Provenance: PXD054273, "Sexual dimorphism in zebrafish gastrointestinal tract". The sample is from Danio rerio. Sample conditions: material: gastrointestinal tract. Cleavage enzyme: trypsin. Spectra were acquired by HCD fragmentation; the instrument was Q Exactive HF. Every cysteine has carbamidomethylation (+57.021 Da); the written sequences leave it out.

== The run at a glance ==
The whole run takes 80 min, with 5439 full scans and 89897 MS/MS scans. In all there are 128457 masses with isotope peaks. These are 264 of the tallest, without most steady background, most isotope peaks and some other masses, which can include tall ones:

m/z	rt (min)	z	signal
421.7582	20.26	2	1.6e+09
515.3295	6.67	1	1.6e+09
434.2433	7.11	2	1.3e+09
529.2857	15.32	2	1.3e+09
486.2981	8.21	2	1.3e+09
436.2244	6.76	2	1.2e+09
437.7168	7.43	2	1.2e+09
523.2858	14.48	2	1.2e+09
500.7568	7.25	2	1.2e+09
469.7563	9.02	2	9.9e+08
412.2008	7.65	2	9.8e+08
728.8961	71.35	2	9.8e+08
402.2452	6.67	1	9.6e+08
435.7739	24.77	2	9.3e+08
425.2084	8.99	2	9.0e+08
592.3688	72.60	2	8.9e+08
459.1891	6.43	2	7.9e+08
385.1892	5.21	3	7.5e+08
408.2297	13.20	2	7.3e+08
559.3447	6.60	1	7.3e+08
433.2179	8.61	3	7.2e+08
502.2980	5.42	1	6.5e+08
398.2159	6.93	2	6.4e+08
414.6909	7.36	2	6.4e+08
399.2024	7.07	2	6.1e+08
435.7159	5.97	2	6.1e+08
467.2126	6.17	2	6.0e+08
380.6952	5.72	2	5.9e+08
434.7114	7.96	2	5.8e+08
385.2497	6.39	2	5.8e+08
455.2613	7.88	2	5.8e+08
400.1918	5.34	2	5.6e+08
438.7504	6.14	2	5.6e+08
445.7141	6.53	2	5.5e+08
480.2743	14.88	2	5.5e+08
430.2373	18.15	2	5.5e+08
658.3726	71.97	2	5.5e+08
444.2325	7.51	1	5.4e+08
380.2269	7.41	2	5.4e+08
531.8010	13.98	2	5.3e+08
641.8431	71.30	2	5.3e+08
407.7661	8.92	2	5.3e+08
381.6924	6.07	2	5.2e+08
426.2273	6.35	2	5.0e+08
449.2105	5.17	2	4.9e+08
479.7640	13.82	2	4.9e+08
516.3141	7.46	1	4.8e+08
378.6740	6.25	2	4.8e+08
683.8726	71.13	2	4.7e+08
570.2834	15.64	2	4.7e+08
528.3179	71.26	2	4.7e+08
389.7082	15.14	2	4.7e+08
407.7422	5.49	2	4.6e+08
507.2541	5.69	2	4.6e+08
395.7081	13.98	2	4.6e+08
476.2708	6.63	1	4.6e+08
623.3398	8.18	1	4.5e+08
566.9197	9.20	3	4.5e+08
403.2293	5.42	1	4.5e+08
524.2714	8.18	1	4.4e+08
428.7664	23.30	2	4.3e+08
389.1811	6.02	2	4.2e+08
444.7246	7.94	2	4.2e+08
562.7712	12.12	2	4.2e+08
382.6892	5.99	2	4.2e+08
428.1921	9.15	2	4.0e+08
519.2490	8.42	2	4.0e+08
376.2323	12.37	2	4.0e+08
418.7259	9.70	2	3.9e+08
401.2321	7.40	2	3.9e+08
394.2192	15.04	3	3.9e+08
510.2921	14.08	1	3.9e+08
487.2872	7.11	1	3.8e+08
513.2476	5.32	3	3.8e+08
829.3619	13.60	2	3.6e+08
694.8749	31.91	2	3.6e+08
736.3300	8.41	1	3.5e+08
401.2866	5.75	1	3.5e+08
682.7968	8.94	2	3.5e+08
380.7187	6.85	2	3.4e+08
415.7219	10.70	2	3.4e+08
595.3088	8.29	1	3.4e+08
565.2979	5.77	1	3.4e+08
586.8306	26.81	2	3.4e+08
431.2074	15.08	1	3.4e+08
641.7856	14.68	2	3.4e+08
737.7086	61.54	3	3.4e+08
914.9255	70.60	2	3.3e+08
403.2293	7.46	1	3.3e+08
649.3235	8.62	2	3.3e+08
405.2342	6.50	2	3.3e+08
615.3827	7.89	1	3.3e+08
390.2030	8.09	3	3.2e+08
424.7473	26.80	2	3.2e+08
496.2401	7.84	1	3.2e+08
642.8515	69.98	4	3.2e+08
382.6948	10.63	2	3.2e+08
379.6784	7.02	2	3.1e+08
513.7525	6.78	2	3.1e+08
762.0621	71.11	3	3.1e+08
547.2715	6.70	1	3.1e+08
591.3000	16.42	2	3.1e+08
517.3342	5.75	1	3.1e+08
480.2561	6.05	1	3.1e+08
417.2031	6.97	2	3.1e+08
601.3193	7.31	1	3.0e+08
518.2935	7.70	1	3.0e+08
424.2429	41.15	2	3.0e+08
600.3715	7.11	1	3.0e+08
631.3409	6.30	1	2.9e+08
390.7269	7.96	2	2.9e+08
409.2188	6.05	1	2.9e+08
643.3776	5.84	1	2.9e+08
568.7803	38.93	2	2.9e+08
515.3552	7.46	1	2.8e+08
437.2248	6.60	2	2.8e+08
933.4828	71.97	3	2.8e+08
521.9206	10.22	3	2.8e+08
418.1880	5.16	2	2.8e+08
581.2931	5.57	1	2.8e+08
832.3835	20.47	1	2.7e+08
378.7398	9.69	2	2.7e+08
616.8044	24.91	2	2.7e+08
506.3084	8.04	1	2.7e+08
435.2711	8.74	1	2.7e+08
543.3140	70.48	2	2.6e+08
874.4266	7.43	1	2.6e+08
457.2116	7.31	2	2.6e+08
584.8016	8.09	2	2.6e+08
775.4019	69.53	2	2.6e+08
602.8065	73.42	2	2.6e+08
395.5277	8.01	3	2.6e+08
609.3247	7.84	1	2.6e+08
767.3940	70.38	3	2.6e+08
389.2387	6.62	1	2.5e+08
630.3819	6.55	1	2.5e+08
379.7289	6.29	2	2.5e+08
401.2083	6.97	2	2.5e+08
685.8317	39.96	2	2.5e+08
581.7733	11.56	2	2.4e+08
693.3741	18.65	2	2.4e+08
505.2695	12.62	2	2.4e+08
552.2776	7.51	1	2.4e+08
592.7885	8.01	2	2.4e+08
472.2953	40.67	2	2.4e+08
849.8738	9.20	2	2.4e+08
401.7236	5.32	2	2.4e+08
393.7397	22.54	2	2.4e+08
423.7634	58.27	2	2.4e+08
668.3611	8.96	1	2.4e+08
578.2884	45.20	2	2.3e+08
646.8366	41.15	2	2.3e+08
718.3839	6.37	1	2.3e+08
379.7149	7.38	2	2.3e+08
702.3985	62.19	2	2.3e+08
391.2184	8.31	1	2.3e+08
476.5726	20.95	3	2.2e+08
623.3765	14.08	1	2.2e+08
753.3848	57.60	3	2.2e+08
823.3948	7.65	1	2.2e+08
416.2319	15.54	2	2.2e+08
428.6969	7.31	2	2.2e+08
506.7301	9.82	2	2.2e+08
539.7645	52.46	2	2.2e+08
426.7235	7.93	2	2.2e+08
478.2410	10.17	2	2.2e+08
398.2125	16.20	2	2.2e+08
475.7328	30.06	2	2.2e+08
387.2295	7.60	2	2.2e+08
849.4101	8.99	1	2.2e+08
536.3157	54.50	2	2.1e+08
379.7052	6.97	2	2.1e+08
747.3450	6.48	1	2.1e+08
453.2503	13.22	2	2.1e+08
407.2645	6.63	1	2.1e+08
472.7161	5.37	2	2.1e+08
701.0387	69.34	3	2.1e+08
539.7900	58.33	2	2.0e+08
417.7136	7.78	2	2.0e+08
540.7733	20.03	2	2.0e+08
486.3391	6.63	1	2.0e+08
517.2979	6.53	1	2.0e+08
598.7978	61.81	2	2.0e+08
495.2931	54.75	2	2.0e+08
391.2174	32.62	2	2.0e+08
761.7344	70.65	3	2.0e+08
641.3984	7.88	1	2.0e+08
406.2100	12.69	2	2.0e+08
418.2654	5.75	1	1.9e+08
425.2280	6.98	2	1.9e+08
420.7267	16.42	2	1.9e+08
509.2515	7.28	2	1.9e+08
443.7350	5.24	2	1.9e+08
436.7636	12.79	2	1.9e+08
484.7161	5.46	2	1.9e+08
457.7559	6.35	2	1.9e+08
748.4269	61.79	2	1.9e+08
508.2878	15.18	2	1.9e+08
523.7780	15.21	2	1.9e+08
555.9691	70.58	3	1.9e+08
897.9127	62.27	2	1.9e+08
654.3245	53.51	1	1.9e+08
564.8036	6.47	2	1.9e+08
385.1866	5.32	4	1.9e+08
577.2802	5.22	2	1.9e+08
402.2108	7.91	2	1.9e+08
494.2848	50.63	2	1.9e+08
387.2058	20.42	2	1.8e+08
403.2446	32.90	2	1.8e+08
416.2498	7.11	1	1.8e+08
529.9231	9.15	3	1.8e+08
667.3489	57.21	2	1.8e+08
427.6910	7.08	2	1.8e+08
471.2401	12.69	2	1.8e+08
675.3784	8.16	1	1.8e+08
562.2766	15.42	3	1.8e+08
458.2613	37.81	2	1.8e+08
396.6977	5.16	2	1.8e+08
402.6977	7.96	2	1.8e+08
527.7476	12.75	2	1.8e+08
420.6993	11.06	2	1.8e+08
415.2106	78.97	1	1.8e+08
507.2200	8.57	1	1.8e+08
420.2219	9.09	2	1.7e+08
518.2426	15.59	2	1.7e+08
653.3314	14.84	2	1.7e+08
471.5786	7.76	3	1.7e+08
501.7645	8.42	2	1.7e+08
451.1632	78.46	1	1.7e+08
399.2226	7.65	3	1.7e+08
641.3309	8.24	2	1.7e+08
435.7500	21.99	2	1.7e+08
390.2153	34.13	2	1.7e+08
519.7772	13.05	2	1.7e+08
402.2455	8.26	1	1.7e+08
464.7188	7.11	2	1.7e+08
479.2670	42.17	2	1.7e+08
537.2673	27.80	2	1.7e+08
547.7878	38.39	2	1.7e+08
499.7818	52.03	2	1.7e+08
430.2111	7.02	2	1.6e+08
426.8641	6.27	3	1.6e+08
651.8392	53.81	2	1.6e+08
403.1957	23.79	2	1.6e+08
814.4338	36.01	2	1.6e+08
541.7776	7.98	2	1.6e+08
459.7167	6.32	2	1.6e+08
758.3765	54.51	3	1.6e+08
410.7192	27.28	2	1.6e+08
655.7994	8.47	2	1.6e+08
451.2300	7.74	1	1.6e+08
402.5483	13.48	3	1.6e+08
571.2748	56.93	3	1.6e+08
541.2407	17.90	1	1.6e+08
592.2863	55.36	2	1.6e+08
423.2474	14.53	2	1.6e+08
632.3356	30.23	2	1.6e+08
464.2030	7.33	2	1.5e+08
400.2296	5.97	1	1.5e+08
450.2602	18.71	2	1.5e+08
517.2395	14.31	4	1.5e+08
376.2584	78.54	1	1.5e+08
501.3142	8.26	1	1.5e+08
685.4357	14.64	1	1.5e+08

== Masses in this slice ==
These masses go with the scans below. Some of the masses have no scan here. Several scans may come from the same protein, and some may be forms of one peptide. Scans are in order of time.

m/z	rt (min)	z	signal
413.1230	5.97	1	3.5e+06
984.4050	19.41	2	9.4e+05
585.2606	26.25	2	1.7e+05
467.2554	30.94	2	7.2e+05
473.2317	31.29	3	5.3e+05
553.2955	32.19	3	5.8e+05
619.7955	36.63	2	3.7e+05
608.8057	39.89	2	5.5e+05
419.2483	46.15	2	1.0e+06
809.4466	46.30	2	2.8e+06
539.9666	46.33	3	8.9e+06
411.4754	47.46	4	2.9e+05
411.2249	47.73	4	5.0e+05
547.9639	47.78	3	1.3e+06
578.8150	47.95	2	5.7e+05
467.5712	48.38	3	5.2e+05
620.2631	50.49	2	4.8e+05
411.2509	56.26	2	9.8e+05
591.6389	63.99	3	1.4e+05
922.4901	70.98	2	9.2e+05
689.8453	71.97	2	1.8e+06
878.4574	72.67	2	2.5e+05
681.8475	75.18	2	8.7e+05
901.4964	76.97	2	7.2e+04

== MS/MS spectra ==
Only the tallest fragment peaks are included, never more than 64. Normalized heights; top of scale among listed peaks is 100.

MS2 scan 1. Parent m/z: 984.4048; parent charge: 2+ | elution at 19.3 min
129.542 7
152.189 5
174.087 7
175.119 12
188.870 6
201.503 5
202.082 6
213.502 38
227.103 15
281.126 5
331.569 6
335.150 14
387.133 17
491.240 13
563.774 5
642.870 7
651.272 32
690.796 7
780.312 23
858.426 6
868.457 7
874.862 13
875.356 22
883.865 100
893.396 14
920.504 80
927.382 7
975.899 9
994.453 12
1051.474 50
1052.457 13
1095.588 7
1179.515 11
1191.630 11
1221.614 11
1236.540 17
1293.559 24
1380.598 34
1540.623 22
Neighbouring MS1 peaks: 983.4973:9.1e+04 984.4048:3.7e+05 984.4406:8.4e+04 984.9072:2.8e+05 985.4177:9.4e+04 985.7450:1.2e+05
Possible peptides:
1) NSPECSGGQGTLECGVCR	99%
From: Integrin beta (itgb1b.2, Q19U09)
Identified fragments: {"y1": 175.119, "y2": 335.150, "y4": 491.240, "y5": 651.272, "y6": 780.312, "y7": 893.396, "y8": 994.453, "y9": 1051.474, "y10": 1179.515, "y11": 1236.540, "y12": 1293.559, "y13": 1380.598, "y13^2+": 690.796, "y14": 1540.623, "y16^2+": 883.865, "y17^2+": 927.382, "b2": 202.082, "y16-H2O^2+": 874.862, "y16-NH3^2+": 875.356, "b3-H2O": 281.126, "a2": 174.087, "p-NH3^2+": 975.899, "int PE": 227.103, "int PEC": 387.133}

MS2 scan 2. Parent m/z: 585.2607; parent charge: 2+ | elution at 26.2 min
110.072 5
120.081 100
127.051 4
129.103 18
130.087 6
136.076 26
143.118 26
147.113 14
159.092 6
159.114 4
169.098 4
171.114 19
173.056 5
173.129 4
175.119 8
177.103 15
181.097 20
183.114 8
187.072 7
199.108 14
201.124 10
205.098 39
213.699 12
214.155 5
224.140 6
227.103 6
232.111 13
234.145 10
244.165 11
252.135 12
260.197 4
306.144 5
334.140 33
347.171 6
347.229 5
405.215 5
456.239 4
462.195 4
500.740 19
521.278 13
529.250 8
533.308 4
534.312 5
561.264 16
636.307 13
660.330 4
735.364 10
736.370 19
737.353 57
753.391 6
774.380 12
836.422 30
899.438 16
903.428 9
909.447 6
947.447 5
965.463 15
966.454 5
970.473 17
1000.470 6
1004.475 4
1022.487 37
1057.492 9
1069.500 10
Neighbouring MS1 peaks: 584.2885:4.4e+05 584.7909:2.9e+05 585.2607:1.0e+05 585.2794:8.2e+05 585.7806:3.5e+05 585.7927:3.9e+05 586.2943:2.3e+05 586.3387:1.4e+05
Possible peptides:
1) GDDEYQAFPK	60%
2) another sequence or form	40%
From: Non-lysosomal glucosylceramidase (gba2, E7F5W0), if the peptide is right
Identified fragments: {"y1": 147.113, "y2": 244.165, "y6": 753.391, "b2": 173.056, "y1-H2O": 129.103, "y1-NH3": 130.087, "y6-NH3": 736.370, "int QAF": 347.171, "immonium F": 120.081, "immonium Y": 136.076}

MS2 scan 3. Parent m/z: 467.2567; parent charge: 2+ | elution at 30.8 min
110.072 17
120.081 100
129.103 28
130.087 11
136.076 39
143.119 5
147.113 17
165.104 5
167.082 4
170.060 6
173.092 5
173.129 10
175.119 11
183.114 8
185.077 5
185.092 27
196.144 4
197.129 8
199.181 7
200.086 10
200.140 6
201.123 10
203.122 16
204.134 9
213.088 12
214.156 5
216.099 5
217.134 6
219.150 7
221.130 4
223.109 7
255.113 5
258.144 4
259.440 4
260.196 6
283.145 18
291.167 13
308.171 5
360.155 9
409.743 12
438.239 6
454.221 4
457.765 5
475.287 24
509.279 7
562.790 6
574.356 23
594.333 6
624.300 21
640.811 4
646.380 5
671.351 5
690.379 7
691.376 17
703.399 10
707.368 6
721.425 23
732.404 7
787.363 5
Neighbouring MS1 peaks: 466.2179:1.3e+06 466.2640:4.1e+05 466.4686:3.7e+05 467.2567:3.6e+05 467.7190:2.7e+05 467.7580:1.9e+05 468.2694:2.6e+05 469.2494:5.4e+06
Possible peptides:
1) DPFVTNIK	99%
From: Cytochrome P450 3C3 isoform X1 (cyp3c3, A0AC58IPP3)
Identified fragments: {"y1": 147.113, "y2": 260.196, "y4": 475.287, "y5": 574.356, "y6": 721.425, "y7^2+": 409.743, "b2": 213.088, "b3": 360.155, "y1-H2O": 129.103, "y1-NH3": 130.087, "a2": 185.092, "immonium F": 120.081}

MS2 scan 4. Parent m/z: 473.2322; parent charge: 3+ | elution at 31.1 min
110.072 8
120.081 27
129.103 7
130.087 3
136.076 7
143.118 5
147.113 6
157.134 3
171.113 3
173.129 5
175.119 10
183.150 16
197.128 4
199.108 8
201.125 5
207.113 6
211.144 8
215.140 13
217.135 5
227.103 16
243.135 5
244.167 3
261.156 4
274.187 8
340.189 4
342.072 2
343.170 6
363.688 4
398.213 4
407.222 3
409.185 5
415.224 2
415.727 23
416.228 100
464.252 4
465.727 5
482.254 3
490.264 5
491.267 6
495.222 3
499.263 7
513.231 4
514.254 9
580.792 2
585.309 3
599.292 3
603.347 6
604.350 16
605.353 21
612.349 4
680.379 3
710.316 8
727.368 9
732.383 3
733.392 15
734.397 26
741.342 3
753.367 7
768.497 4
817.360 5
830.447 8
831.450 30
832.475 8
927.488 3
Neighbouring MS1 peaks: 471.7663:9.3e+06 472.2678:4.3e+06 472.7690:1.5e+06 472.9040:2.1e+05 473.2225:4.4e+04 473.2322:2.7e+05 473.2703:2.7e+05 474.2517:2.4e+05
Possible peptides:
1) EIFPIAM(ox)THADR picked at isotope +1	50%
2) another sequence or form	50%
From: Cytochrome P450 3C3 isoform X1 (cyp3c3, A0AC58IPP3), if the peptide is right
Identified fragments: {"y1": 175.119, "y5": 599.292, "y7": 817.360, "y7^2+": 409.185, "y8^2+": 465.727, "y9^2+": 514.254, "b2": 243.135, "y3-H2O": 343.170, "y7-CH4SO": 753.367, "y9-CH4SO^2+": 482.254, "a2": 215.140, "immonium H": 110.072, "immonium F": 120.081}

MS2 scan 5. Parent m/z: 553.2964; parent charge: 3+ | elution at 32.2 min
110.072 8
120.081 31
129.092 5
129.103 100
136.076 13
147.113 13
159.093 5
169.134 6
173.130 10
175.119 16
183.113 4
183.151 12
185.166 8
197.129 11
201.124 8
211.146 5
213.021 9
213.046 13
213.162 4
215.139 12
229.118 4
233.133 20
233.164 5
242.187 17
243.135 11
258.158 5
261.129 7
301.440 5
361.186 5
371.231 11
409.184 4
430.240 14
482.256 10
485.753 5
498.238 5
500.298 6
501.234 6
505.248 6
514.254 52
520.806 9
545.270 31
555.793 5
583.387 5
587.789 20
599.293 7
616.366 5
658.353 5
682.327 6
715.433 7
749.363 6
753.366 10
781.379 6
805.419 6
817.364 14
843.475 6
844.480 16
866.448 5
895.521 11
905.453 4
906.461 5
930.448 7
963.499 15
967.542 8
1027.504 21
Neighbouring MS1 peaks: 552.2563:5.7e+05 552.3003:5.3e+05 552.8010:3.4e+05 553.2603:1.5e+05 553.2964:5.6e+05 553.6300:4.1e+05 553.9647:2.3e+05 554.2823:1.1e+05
Possible peptides:
1) LKEIFPIAM(ox)THADR	99%
From: Cytochrome P450 3C3 isoform X1 (cyp3c3, A0AC58IPP3)
Identified fragments: {"y1": 175.119, "y3": 361.186, "y4": 498.238, "y5": 599.293, "y7": 817.364, "y7^2+": 409.184, "y8": 930.448, "y9": 1027.504, "y9^2+": 514.254, "y10^2+": 587.789, "b2": 242.187, "b3": 371.231, "y6-CH4SO": 682.327, "y7-CH4SO": 753.366, "y8-CH4SO": 866.448, "y9-CH4SO": 963.499, "y9-CH4SO^2+": 482.256, "y9-H2O^2+": 505.248, "y10-CH4SO^2+": 555.793, "b8-NH3": 895.521, "immonium H": 110.072, "immonium F": 120.081}

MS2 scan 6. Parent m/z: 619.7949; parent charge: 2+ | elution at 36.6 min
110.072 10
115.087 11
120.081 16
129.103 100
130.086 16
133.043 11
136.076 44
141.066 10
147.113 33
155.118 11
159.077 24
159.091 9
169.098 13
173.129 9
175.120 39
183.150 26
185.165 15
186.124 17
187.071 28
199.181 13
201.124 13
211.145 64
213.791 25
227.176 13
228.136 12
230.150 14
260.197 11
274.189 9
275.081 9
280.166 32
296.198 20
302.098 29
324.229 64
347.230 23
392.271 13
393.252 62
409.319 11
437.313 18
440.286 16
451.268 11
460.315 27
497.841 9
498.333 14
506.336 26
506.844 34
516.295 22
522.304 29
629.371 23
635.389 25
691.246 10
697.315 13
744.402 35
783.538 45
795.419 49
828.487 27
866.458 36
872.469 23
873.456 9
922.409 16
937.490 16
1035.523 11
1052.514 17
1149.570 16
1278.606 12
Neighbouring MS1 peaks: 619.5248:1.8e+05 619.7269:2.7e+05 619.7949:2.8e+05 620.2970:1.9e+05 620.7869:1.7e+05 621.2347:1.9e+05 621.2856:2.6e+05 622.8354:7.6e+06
Possible peptides:
1) GEDAACIAYIR	99%
From: calcium/calmodulin-dependent protein kinase (camk2g1, A0A8M2B2E6) (or a close relative)
Identified fragments: {"y1": 175.120, "y3": 451.268, "y4": 522.304, "y5": 635.389, "y6": 795.419, "y7": 866.458, "y8": 937.490, "y9": 1052.514, "b2": 187.071, "b3": 302.098, "a2": 159.077, "immonium C(cam)": 133.043, "immonium Y": 136.076}

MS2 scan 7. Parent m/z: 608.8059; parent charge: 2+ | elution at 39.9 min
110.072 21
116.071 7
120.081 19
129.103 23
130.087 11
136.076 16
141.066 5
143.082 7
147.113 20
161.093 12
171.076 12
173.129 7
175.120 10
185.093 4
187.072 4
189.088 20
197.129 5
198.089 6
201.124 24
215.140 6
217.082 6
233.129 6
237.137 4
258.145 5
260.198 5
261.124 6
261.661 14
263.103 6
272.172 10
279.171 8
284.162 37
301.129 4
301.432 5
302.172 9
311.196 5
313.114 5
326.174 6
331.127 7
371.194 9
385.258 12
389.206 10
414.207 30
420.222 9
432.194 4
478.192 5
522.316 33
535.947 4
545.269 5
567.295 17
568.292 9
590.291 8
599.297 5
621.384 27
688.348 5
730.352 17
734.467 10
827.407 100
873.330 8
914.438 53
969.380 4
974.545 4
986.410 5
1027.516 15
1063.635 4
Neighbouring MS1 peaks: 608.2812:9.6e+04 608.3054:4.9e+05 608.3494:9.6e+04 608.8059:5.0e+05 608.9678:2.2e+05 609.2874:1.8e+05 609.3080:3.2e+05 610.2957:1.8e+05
Possible peptides:
1) STLSPYFTSGR picked at isotope +1	99%
From: a variant or close relative of Cytochrome P450 3C3 isoform X1 (cyp3c3, A0AC58IPP3)
Identified fragments: {"y1": 175.120, "y4": 420.222, "y5": 567.295, "y6": 730.352, "y7": 827.407, "y7^2+": 414.207, "y8": 914.438, "y9": 1027.516, "b2": 189.088, "b3": 302.172, "b4": 389.206, "b2-H2O": 171.076, "b3-H2O": 284.162, "b4-H2O": 371.194, "a2": 161.093, "p-H2O^2+": 599.297, "int LS-CO": 173.129, "int SP": 185.093, "int TL-H2O": 197.129, "int LS": 201.124, "int TL": 215.140, "int PY-CO": 233.129, "int PY": 261.124, "immonium F": 120.081, "immonium Y": 136.076}

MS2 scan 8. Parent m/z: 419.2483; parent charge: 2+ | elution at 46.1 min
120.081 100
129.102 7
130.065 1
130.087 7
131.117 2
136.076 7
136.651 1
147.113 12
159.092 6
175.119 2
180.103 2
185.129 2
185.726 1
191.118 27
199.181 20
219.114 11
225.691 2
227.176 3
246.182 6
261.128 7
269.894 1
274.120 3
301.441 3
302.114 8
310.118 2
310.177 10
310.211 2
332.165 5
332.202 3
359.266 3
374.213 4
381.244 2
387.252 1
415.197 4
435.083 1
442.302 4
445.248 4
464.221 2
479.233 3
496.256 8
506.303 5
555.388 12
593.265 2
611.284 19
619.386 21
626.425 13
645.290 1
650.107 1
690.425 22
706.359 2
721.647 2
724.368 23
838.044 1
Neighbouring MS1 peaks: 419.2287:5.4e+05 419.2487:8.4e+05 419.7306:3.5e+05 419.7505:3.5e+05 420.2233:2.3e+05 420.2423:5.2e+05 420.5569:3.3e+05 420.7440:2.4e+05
Possible peptides:
1) FALM(ox)IVK	99%
From: Cytochrome P450 3C3 isoform X1 (cyp3c3, A0AC58IPP3)
Identified fragments: {"y1": 147.113, "y2": 246.182, "y3": 359.266, "y4": 506.303, "y5": 619.386, "y6": 690.425, "b2": 219.114, "b3": 332.202, "b4": 479.233, "y1-H2O": 129.102, "y1-NH3": 130.087, "y4-CH4SO": 442.302, "y5-CH4SO": 555.388, "y6-CH4SO": 626.425, "a2": 191.118, "p-CH4SO^2+": 387.252, "int AL": 185.129, "int LM(ox)": 261.128, "int ALM(ox)": 332.165, "int LM(ox)I": 374.213, "int ALM(ox)I": 445.248, "immonium F": 120.081}

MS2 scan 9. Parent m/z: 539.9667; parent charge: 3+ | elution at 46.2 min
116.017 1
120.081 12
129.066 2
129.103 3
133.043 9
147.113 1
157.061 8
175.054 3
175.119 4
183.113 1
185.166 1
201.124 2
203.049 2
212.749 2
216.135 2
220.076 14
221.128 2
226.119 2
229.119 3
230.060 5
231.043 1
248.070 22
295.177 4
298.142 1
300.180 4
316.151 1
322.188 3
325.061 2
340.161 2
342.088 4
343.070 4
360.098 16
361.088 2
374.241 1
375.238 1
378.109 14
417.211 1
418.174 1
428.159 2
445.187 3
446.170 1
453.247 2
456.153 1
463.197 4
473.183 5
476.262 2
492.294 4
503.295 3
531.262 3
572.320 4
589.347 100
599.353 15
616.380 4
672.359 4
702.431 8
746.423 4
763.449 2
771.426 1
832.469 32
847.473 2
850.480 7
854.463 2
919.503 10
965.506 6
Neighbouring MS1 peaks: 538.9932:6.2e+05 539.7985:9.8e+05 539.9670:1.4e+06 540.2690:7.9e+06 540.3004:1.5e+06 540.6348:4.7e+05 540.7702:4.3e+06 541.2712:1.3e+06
Possible peptides:
1) IKDTVDVTFPQNIK	90%
From: Fibrinogen beta chain (fgb, Q6NYE1)
Identified fragments: {"y1": 147.113, "y3": 374.241, "y5": 599.353, "y5^2+": 300.180, "y6": 746.423, "y7": 847.473, "b6": 672.359, "b7": 771.426, "y1-H2O": 129.103, "b8-H2O": 854.463, "immonium F": 120.081}

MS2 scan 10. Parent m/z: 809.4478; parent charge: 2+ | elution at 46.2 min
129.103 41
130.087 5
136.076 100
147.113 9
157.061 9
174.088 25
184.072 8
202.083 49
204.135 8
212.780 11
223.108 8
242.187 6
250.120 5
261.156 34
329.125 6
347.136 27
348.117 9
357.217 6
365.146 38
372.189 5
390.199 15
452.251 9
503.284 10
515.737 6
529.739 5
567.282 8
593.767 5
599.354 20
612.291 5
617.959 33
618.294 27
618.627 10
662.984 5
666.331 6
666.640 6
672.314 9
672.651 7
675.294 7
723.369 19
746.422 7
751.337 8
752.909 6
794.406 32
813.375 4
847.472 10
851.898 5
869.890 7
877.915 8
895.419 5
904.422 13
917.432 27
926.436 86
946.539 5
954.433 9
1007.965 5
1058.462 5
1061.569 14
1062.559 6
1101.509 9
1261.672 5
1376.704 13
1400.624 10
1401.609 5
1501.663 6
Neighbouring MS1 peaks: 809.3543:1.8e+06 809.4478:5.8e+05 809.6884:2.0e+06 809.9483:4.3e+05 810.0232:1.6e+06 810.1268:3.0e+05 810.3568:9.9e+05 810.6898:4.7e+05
The same neutral mass as scan 9, in a different charge state and at about the same time. The peaks in common include scan 9's y1, y5, y6 and y7.
Possible peptides:
1) IKDTVDVTFPQNIK	90%
From: Fibrinogen beta chain (fgb, Q6NYE1)
Identified fragments: {"y1": 147.113, "y5": 599.354, "y6": 746.422, "y7": 847.472, "y8": 946.539, "y9": 1061.569, "y11": 1261.672, "y12": 1376.704, "y13^2+": 752.909, "b2": 242.187, "b3": 357.217, "y1-H2O": 129.103, "y1-NH3": 130.087}

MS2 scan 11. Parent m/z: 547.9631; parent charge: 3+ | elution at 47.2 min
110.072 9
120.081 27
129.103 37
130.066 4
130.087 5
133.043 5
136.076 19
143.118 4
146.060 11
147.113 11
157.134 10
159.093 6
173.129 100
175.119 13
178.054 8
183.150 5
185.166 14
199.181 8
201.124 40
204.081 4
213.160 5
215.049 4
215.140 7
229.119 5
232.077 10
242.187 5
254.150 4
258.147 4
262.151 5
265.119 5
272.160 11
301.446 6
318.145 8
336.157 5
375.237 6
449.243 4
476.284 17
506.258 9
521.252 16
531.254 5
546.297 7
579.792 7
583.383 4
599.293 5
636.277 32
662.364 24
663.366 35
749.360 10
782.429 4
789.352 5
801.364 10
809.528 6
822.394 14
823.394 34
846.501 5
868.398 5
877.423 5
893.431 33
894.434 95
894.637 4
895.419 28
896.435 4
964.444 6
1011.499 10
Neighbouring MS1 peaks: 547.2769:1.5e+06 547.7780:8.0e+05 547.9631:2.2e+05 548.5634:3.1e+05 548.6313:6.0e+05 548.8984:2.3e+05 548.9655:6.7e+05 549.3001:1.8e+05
Compared with scan 5, this peptide measures about 16.00 Da lighter. Recurring here: scan 5's b2, y1 and y5. Moved by the same mass, divided by the ion's charge: scan 5's y7 to 801.364, y9 to 1011.499, y9^2+ to 506.258, y10^2+ to 579.792.
Possible peptides:
1) LKEIFPIAMTHADR	90%
From: Cytochrome P450 3C3 isoform X1 (cyp3c3, A0AC58IPP3)
Identified fragments: {"y1": 175.119, "y5": 599.293, "y7": 801.364, "y9": 1011.499, "y9^2+": 506.258, "y10^2+": 579.792, "b2": 242.187, "y8-H2O": 896.435, "immonium H": 110.072, "immonium F": 120.081}

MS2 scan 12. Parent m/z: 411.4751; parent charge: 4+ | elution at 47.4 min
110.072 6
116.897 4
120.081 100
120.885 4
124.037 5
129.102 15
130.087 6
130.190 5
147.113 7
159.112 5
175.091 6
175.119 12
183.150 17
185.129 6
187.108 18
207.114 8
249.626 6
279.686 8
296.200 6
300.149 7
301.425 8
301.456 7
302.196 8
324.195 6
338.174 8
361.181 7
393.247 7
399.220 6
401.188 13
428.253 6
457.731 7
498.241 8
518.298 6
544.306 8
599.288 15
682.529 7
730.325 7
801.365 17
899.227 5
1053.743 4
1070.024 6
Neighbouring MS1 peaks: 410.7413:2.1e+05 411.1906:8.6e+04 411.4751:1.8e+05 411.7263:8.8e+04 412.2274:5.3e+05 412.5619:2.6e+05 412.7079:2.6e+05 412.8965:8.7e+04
Possible peptides:
1) LKEIFPIAMTHADR picked at isotope +1	98%
From: Cytochrome P450 3C3 isoform X1 (cyp3c3, A0AC58IPP3)
Identified fragments: {"y1": 175.119, "y3": 361.181, "y4": 498.241, "y4^2+": 249.626, "y5": 599.288, "y5^2+": 300.149, "y6": 730.325, "y7": 801.365, "y7^2+": 401.188, "y8^2+": 457.731, "int IA": 185.129, "int KEIF": 518.298, "immonium H": 110.072, "immonium F": 120.081}

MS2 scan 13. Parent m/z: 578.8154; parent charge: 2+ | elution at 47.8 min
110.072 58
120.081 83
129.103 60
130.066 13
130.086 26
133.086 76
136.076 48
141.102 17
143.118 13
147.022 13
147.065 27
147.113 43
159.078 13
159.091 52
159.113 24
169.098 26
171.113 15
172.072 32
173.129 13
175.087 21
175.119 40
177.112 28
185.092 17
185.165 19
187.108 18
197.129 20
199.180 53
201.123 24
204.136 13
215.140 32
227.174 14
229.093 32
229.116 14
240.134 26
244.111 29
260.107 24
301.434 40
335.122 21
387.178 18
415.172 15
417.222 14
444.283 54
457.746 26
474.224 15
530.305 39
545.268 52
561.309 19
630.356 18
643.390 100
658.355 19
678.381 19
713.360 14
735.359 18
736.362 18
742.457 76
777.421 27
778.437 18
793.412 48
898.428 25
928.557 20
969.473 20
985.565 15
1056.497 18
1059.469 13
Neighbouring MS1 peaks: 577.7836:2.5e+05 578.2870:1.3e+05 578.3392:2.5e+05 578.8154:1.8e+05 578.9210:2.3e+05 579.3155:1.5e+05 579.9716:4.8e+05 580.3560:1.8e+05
Possible peptides:
1) NGGWVLIQNR	99%
From: Fibrinogen beta chain (fgb, Q6NYE1)
Identified fragments: {"y1": 175.119, "y3": 417.222, "y4": 530.305, "y5": 643.390, "y6": 742.457, "y8": 985.565, "b2": 172.072, "b3": 229.093, "b4": 415.172, "a4": 387.178, "immonium W": 159.091}

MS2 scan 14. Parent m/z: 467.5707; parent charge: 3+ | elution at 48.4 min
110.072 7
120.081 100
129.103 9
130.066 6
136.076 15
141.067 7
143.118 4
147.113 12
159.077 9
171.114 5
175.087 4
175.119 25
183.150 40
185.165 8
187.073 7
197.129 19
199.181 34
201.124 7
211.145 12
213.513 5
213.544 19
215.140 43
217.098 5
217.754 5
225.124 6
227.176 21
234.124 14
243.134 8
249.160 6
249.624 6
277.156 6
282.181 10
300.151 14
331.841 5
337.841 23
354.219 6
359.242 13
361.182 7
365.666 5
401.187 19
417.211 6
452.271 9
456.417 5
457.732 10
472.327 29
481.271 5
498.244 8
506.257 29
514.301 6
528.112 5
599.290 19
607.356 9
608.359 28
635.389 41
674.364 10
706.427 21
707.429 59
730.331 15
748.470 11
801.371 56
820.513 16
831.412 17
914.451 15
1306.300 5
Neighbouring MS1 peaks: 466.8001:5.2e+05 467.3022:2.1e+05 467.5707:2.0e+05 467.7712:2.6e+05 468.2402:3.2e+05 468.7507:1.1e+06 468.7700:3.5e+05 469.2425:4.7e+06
Relative to scan 11, this peptide measures about 241.18 Da lighter. The peaks in common include that scan's y1, y5, y7 and y9^2+.
Possible peptides:
1) EIFPIAMTHADR	99%
From: Cytochrome P450 3C3 isoform X1 (cyp3c3, A0AC58IPP3)
Identified fragments: {"y1": 175.119, "y3": 361.182, "y4": 498.244, "y4^2+": 249.624, "y5": 599.290, "y5^2+": 300.151, "y6": 730.331, "y6^2+": 365.666, "y7": 801.371, "y7^2+": 401.187, "y8": 914.451, "y8^2+": 457.732, "y9^2+": 506.257, "y9^3+": 337.841, "b2": 243.134, "b2-H2O": 225.124, "a2": 215.140, "int PIA": 282.181, "immonium H": 110.072, "immonium F": 120.081}

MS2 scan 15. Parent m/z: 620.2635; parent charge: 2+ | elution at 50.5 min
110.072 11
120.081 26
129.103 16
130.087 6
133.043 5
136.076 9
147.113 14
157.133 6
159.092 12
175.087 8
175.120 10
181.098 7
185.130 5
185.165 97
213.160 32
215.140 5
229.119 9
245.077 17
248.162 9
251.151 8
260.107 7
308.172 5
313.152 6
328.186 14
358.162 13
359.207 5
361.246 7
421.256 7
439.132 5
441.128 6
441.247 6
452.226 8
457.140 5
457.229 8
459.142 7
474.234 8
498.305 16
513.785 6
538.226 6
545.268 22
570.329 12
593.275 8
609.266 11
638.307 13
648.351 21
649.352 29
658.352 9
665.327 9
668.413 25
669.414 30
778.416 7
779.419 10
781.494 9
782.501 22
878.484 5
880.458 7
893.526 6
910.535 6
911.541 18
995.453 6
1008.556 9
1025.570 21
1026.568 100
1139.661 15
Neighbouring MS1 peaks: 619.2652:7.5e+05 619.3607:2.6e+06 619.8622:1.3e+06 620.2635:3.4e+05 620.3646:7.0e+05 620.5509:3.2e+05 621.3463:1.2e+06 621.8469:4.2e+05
Possible peptides:
1) EDGGGWWYNR	65%
2) another sequence or form	35%
From: Fibrinogen beta chain (fgb, Q6NYE1), if the peptide is right
Identified fragments: {"y1": 175.120, "y3": 452.226, "y4": 638.307, "y8": 995.453, "b2": 245.077, "immonium Y": 136.076, "immonium W": 159.092}
Probably mixed in: VLDELGIHLTK/2 at m/z 619.36, with y1 147.113, b2 213.160, y2 248.162, b3 328.186, y3 361.246, b4 457.229, y4 498.305, y6 668.413, y7 781.494, y8 910.535, y9 1025.570

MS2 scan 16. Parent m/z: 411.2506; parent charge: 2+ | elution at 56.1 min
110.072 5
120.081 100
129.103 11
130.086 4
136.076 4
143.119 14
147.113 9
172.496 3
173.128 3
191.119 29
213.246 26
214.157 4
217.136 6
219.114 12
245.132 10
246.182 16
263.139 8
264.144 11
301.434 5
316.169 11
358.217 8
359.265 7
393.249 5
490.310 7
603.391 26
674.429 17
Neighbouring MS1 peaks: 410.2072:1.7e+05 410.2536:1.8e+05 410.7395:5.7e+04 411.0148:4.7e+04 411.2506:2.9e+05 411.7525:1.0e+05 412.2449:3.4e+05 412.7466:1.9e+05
Relative to scan 8, the neutral mass is about 16.00 Da lighter. Recurring here: scan 8's b2, y1, y2 and y3. Moved by the same mass: that scan's y4 to 490.310, y5 to 603.391, y6 to 674.429.
Possible peptides:
1) FALMIVK	99%
From: Cytochrome P450 3C3 isoform X1 (cyp3c3, A0AC58IPP3)
Identified fragments: {"y1": 147.113, "y2": 246.182, "y3": 359.265, "y4": 490.310, "y5": 603.391, "y6": 674.429, "b2": 219.114, "y1-H2O": 129.103, "y1-NH3": 130.086, "a2": 191.119, "int LM-CO": 217.136, "int LM": 245.132, "int ALM": 316.169, "int LMI": 358.217, "immonium F": 120.081}

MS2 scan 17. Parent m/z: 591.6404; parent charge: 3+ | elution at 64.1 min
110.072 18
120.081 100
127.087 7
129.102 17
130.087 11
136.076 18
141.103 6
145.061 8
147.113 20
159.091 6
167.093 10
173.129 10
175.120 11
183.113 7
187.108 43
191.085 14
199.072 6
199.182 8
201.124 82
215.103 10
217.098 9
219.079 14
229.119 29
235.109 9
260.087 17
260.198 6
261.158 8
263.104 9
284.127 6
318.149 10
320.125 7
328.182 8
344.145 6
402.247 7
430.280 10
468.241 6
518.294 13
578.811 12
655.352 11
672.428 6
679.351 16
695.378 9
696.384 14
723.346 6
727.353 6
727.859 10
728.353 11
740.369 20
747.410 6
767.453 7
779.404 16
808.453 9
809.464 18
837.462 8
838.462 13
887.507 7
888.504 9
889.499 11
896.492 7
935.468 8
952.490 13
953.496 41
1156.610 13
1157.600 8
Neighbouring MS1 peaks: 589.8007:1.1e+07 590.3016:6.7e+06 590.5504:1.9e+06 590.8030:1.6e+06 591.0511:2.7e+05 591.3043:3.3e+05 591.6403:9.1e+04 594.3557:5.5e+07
Possible peptides:
1) DVSLSNM(ox)LEHVSLGVR picked at isotope +1	70%
2) another sequence or form	30%
From: Non-lysosomal glucosylceramidase (gba2, E7F5W0), if the peptide is right
Identified fragments: {"y1": 175.120, "y7": 767.453, "y8": 896.492, "y10": 1156.610, "y10^2+": 578.811, "y12^2+": 679.351, "y14^2+": 779.404, "b2": 215.103, "y14-CH4SO^2+": 747.410, "b3-H2O": 284.127, "a2": 187.108, "immonium H": 110.072}

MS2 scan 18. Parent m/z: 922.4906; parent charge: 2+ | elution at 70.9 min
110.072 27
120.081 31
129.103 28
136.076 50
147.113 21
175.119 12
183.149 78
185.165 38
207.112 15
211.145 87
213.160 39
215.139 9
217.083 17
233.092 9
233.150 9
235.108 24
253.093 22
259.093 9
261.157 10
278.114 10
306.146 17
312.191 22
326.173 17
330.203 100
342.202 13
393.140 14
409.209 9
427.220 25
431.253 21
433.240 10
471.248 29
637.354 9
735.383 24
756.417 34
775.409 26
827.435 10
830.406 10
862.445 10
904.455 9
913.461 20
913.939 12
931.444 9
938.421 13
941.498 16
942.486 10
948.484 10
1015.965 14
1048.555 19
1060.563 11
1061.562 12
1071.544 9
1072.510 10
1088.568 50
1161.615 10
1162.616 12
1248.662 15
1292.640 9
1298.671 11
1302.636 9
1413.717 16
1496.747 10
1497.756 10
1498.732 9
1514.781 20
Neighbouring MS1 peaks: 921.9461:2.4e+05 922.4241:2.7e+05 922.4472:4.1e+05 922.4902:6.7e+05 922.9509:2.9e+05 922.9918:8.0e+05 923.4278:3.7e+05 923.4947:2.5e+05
Possible peptides:
1) LVEEIDKNFPLDTPIT	99%
From: a variant or close relative of Cytochrome P450 3C3 isoform X1 (cyp3c3, A0AC58IPP3)
Identified fragments: {"y2": 233.150, "y3": 330.203, "y4": 431.253, "y7": 756.417, "b2": 213.160, "b3": 342.202, "b4": 471.248, "b8": 941.498, "b9": 1088.568, "b12": 1413.717, "b13": 1514.781, "y2-H2O": 215.139, "y3-H2O": 312.191, "b9-NH3": 1071.544, "b13-H2O": 1496.747, "b13-NH3": 1497.756, "a2": 185.165, "int PLD": 326.173, "int PLDT": 427.220, "int PLDTPI": 637.354, "immonium F": 120.081}

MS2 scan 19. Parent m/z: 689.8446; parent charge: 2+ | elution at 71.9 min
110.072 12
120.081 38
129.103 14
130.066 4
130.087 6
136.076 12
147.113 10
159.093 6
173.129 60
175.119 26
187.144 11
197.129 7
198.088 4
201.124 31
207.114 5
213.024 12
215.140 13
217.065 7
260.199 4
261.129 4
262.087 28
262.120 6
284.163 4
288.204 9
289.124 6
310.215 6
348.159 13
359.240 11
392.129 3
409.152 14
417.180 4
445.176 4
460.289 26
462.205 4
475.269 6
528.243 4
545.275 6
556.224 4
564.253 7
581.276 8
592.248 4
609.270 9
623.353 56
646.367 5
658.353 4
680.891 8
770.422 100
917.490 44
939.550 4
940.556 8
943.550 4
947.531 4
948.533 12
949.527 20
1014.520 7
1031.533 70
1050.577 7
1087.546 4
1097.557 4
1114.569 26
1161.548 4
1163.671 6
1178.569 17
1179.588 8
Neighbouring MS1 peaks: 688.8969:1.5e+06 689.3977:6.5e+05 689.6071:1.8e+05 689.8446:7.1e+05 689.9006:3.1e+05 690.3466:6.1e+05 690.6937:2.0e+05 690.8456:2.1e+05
Possible peptides:
1) SIM(ox)NFFYTALR	99%
From: Cytochrome P450 3C3 isoform X1 (cyp3c3, A0AC58IPP3)
Identified fragments: {"y1": 175.119, "y2": 288.204, "y3": 359.240, "y4": 460.289, "y5": 623.353, "y6": 770.422, "y7": 917.490, "y8": 1031.533, "y9": 1178.569, "b2": 201.124, "b3": 348.159, "b4": 462.205, "b5": 609.270, "y9-CH4SO": 1114.569, "y9-NH3": 1161.548, "y9-NH3^2+": 581.276, "b3-CH4SO": 284.163, "b4-NH3": 445.176, "b5-CH4SO": 545.275, "b5-NH3": 592.248, "a2": 173.129, "int IM(ox)": 261.129, "int M(ox)N": 262.087, "int NF": 262.120, "int M(ox)NF": 409.152, "int M(ox)NFF": 556.224, "immonium F": 120.081, "immonium Y": 136.076}

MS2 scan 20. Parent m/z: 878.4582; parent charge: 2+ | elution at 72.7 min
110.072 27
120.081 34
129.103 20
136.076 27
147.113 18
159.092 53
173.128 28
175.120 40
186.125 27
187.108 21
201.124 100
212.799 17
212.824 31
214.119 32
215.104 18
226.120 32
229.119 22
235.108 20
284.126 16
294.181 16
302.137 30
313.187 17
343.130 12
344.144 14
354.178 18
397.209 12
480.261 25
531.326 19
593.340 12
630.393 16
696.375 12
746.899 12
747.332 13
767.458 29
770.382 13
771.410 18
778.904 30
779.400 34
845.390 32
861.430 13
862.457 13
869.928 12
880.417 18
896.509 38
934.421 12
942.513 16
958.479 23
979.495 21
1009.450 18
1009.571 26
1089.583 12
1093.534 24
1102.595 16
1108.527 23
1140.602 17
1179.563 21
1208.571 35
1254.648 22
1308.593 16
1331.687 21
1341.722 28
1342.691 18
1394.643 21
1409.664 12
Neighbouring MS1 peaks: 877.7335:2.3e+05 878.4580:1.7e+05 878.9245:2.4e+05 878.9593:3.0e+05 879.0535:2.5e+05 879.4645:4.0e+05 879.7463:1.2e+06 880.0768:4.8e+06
Possible peptides:
1) DVSLSNMLEHVSLGVR	99%
From: Non-lysosomal glucosylceramidase (gba2, E7F5W0)
Identified fragments: {"y1": 175.120, "y5": 531.326, "y6": 630.393, "y7": 767.458, "y8": 896.509, "y9": 1009.571, "y10": 1140.602, "y11": 1254.648, "y14^2+": 771.410, "b2": 215.104, "b3": 302.137, "b7": 747.332, "b3-H2O": 284.126, "b4-H2O": 397.209, "b10-H2O": 1108.527, "b11-NH3": 1208.571, "a2": 187.108, "p-NH3^2+": 869.928, "immonium H": 110.072}

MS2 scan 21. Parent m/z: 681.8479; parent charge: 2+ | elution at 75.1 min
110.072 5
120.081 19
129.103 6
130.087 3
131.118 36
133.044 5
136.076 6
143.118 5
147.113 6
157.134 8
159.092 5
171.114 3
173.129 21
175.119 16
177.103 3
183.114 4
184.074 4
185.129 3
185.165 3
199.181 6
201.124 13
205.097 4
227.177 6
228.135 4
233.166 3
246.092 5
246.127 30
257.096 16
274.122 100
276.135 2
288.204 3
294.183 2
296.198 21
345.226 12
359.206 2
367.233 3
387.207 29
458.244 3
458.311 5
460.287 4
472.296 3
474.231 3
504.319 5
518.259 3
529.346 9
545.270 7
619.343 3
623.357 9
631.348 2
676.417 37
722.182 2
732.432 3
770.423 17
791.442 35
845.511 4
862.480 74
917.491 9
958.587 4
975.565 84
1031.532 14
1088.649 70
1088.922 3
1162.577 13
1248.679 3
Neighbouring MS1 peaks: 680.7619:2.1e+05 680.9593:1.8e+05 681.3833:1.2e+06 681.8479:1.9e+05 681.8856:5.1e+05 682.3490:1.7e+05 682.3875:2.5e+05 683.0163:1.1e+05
Against scan 19, this peptide measures about 15.99 Da lighter. Recurring here: scan 19's b2, y1, y2, y4, y5, y6, y7 and y8. Shifted by that mass: that scan's y9 to 1162.577.
Possible peptides:
1) SIMNFFYTALR	99%
From: Cytochrome P450 3C3 isoform X1 (cyp3c3, A0AC58IPP3)
Identified fragments: {"y1": 175.119, "y2": 288.204, "y4": 460.287, "y5": 623.357, "y6": 770.423, "y7": 917.491, "y8": 1031.532, "y9": 1162.577, "b2": 201.124, "b2-H2O": 183.114, "a2": 173.129, "immonium F": 120.081, "immonium Y": 136.076}
Probably mixed in: LCILADFAIGIR/2 at m/z 681.38, with b2 274.122, y3 345.226, b3 387.207, y4 458.311, y5 529.346, y6 676.417, y7 791.442, y8 862.480, y9 975.565, y10 1088.649, y11 1248.679

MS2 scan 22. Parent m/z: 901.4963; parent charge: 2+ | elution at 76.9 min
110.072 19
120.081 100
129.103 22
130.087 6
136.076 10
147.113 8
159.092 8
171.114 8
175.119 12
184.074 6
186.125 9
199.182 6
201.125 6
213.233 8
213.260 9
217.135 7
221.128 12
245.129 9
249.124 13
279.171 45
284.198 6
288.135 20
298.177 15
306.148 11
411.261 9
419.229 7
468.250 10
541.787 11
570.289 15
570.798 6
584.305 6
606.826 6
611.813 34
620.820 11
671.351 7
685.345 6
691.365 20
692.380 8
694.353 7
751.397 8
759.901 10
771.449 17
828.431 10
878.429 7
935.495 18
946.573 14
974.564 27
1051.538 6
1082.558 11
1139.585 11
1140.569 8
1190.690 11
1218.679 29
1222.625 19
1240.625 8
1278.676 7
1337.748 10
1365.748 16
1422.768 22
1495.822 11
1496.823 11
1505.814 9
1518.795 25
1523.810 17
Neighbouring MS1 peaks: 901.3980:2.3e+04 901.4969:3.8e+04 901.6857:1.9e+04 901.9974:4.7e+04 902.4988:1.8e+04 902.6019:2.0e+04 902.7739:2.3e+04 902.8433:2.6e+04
Possible peptides:
1) LGIPGPRPWPFFGTFL	80%
2) another sequence or form	20%
From: Cytochrome P450 3C3 isoform X1 (cyp3c3, A0AC58IPP3), if the peptide is right
Identified fragments: {"y2": 279.171, "y5": 584.305, "y7": 828.431, "y13": 1518.795, "y13^2+": 759.901, "b2": 171.114, "b3": 284.198, "b9": 974.564, "b11": 1218.679, "b12": 1365.748, "b13": 1422.768, "b14": 1523.810, "y4-H2O": 419.229, "b8-NH3": 771.449, "b14-H2O": 1505.814, "a11": 1190.690, "a12": 1337.748, "a14": 1495.822, "int PF-CO": 217.135, "int TF-CO": 221.128, "int PF": 245.129, "int TF": 249.124, "int FGT-H2O": 288.135, "int FGT": 306.148, "int PGPRPW": 691.365, "immonium F": 120.081, "immonium W": 159.092, "a14 isotope": 1496.823}

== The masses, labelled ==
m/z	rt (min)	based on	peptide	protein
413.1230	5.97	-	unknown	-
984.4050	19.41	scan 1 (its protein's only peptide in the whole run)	NSPECSGGQGTLECGVCR	itgb1b.2 (rests on one peptide)
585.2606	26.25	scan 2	GDDEYQAFPK (uncertain)	gba2, if the peptide is right
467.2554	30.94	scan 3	DPFVTNIK	cyp3c3
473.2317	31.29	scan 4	EIFPIAM(ox)THADR picked at isotope +1 (uncertain)	cyp3c3, if the peptide is right
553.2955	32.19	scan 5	LKEIFPIAM(ox)THADR	cyp3c3
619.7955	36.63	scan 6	GEDAACIAYIR	camk2g1 (or a close relative)
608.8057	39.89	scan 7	STLSPYFTSGR picked at isotope +1	a variant or close relative of cyp3c3
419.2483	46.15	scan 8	FALM(ox)IVK	cyp3c3
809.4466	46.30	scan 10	IKDTVDVTFPQNIK	fgb
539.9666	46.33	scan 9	IKDTVDVTFPQNIK	fgb
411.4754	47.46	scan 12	LKEIFPIAMTHADR picked at isotope +1	cyp3c3
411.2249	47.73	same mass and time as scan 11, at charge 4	LKEIFPIAMTHADR	cyp3c3
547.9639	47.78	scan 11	LKEIFPIAMTHADR	cyp3c3
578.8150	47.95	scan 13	NGGWVLIQNR	fgb
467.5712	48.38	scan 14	EIFPIAMTHADR	cyp3c3
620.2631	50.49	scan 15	EDGGGWWYNR (uncertain)	fgb, if the peptide is right
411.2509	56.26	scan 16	FALMIVK	cyp3c3
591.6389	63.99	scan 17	DVSLSNM(ox)LEHVSLGVR picked at isotope +1 (uncertain)	gba2, if the peptide is right
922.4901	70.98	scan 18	LVEEIDKNFPLDTPIT	a variant or close relative of cyp3c3
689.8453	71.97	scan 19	SIM(ox)NFFYTALR	cyp3c3
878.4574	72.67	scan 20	DVSLSNMLEHVSLGVR	gba2
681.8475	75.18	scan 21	SIMNFFYTALR	cyp3c3
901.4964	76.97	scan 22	LGIPGPRPWPFFGTFL (uncertain)	cyp3c3, if the peptide is right

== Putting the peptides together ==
- Scans 3, 5, 7, 8, 11, 12, 14, 16, 18, 19 and 21: 7 peptides of Cytochrome P450 3C3 isoform X1 (cyp3c3, A0AC58IPP3) or of its close relatives. Scans 4 and 22 may belong here too.
- Scans 9, 10 and 13: 2 peptides of Fibrinogen beta chain (fgb, Q6NYE1). These scans cover residues 178-191 and 271-280 of its 485 residues. Scan 15 may belong here too.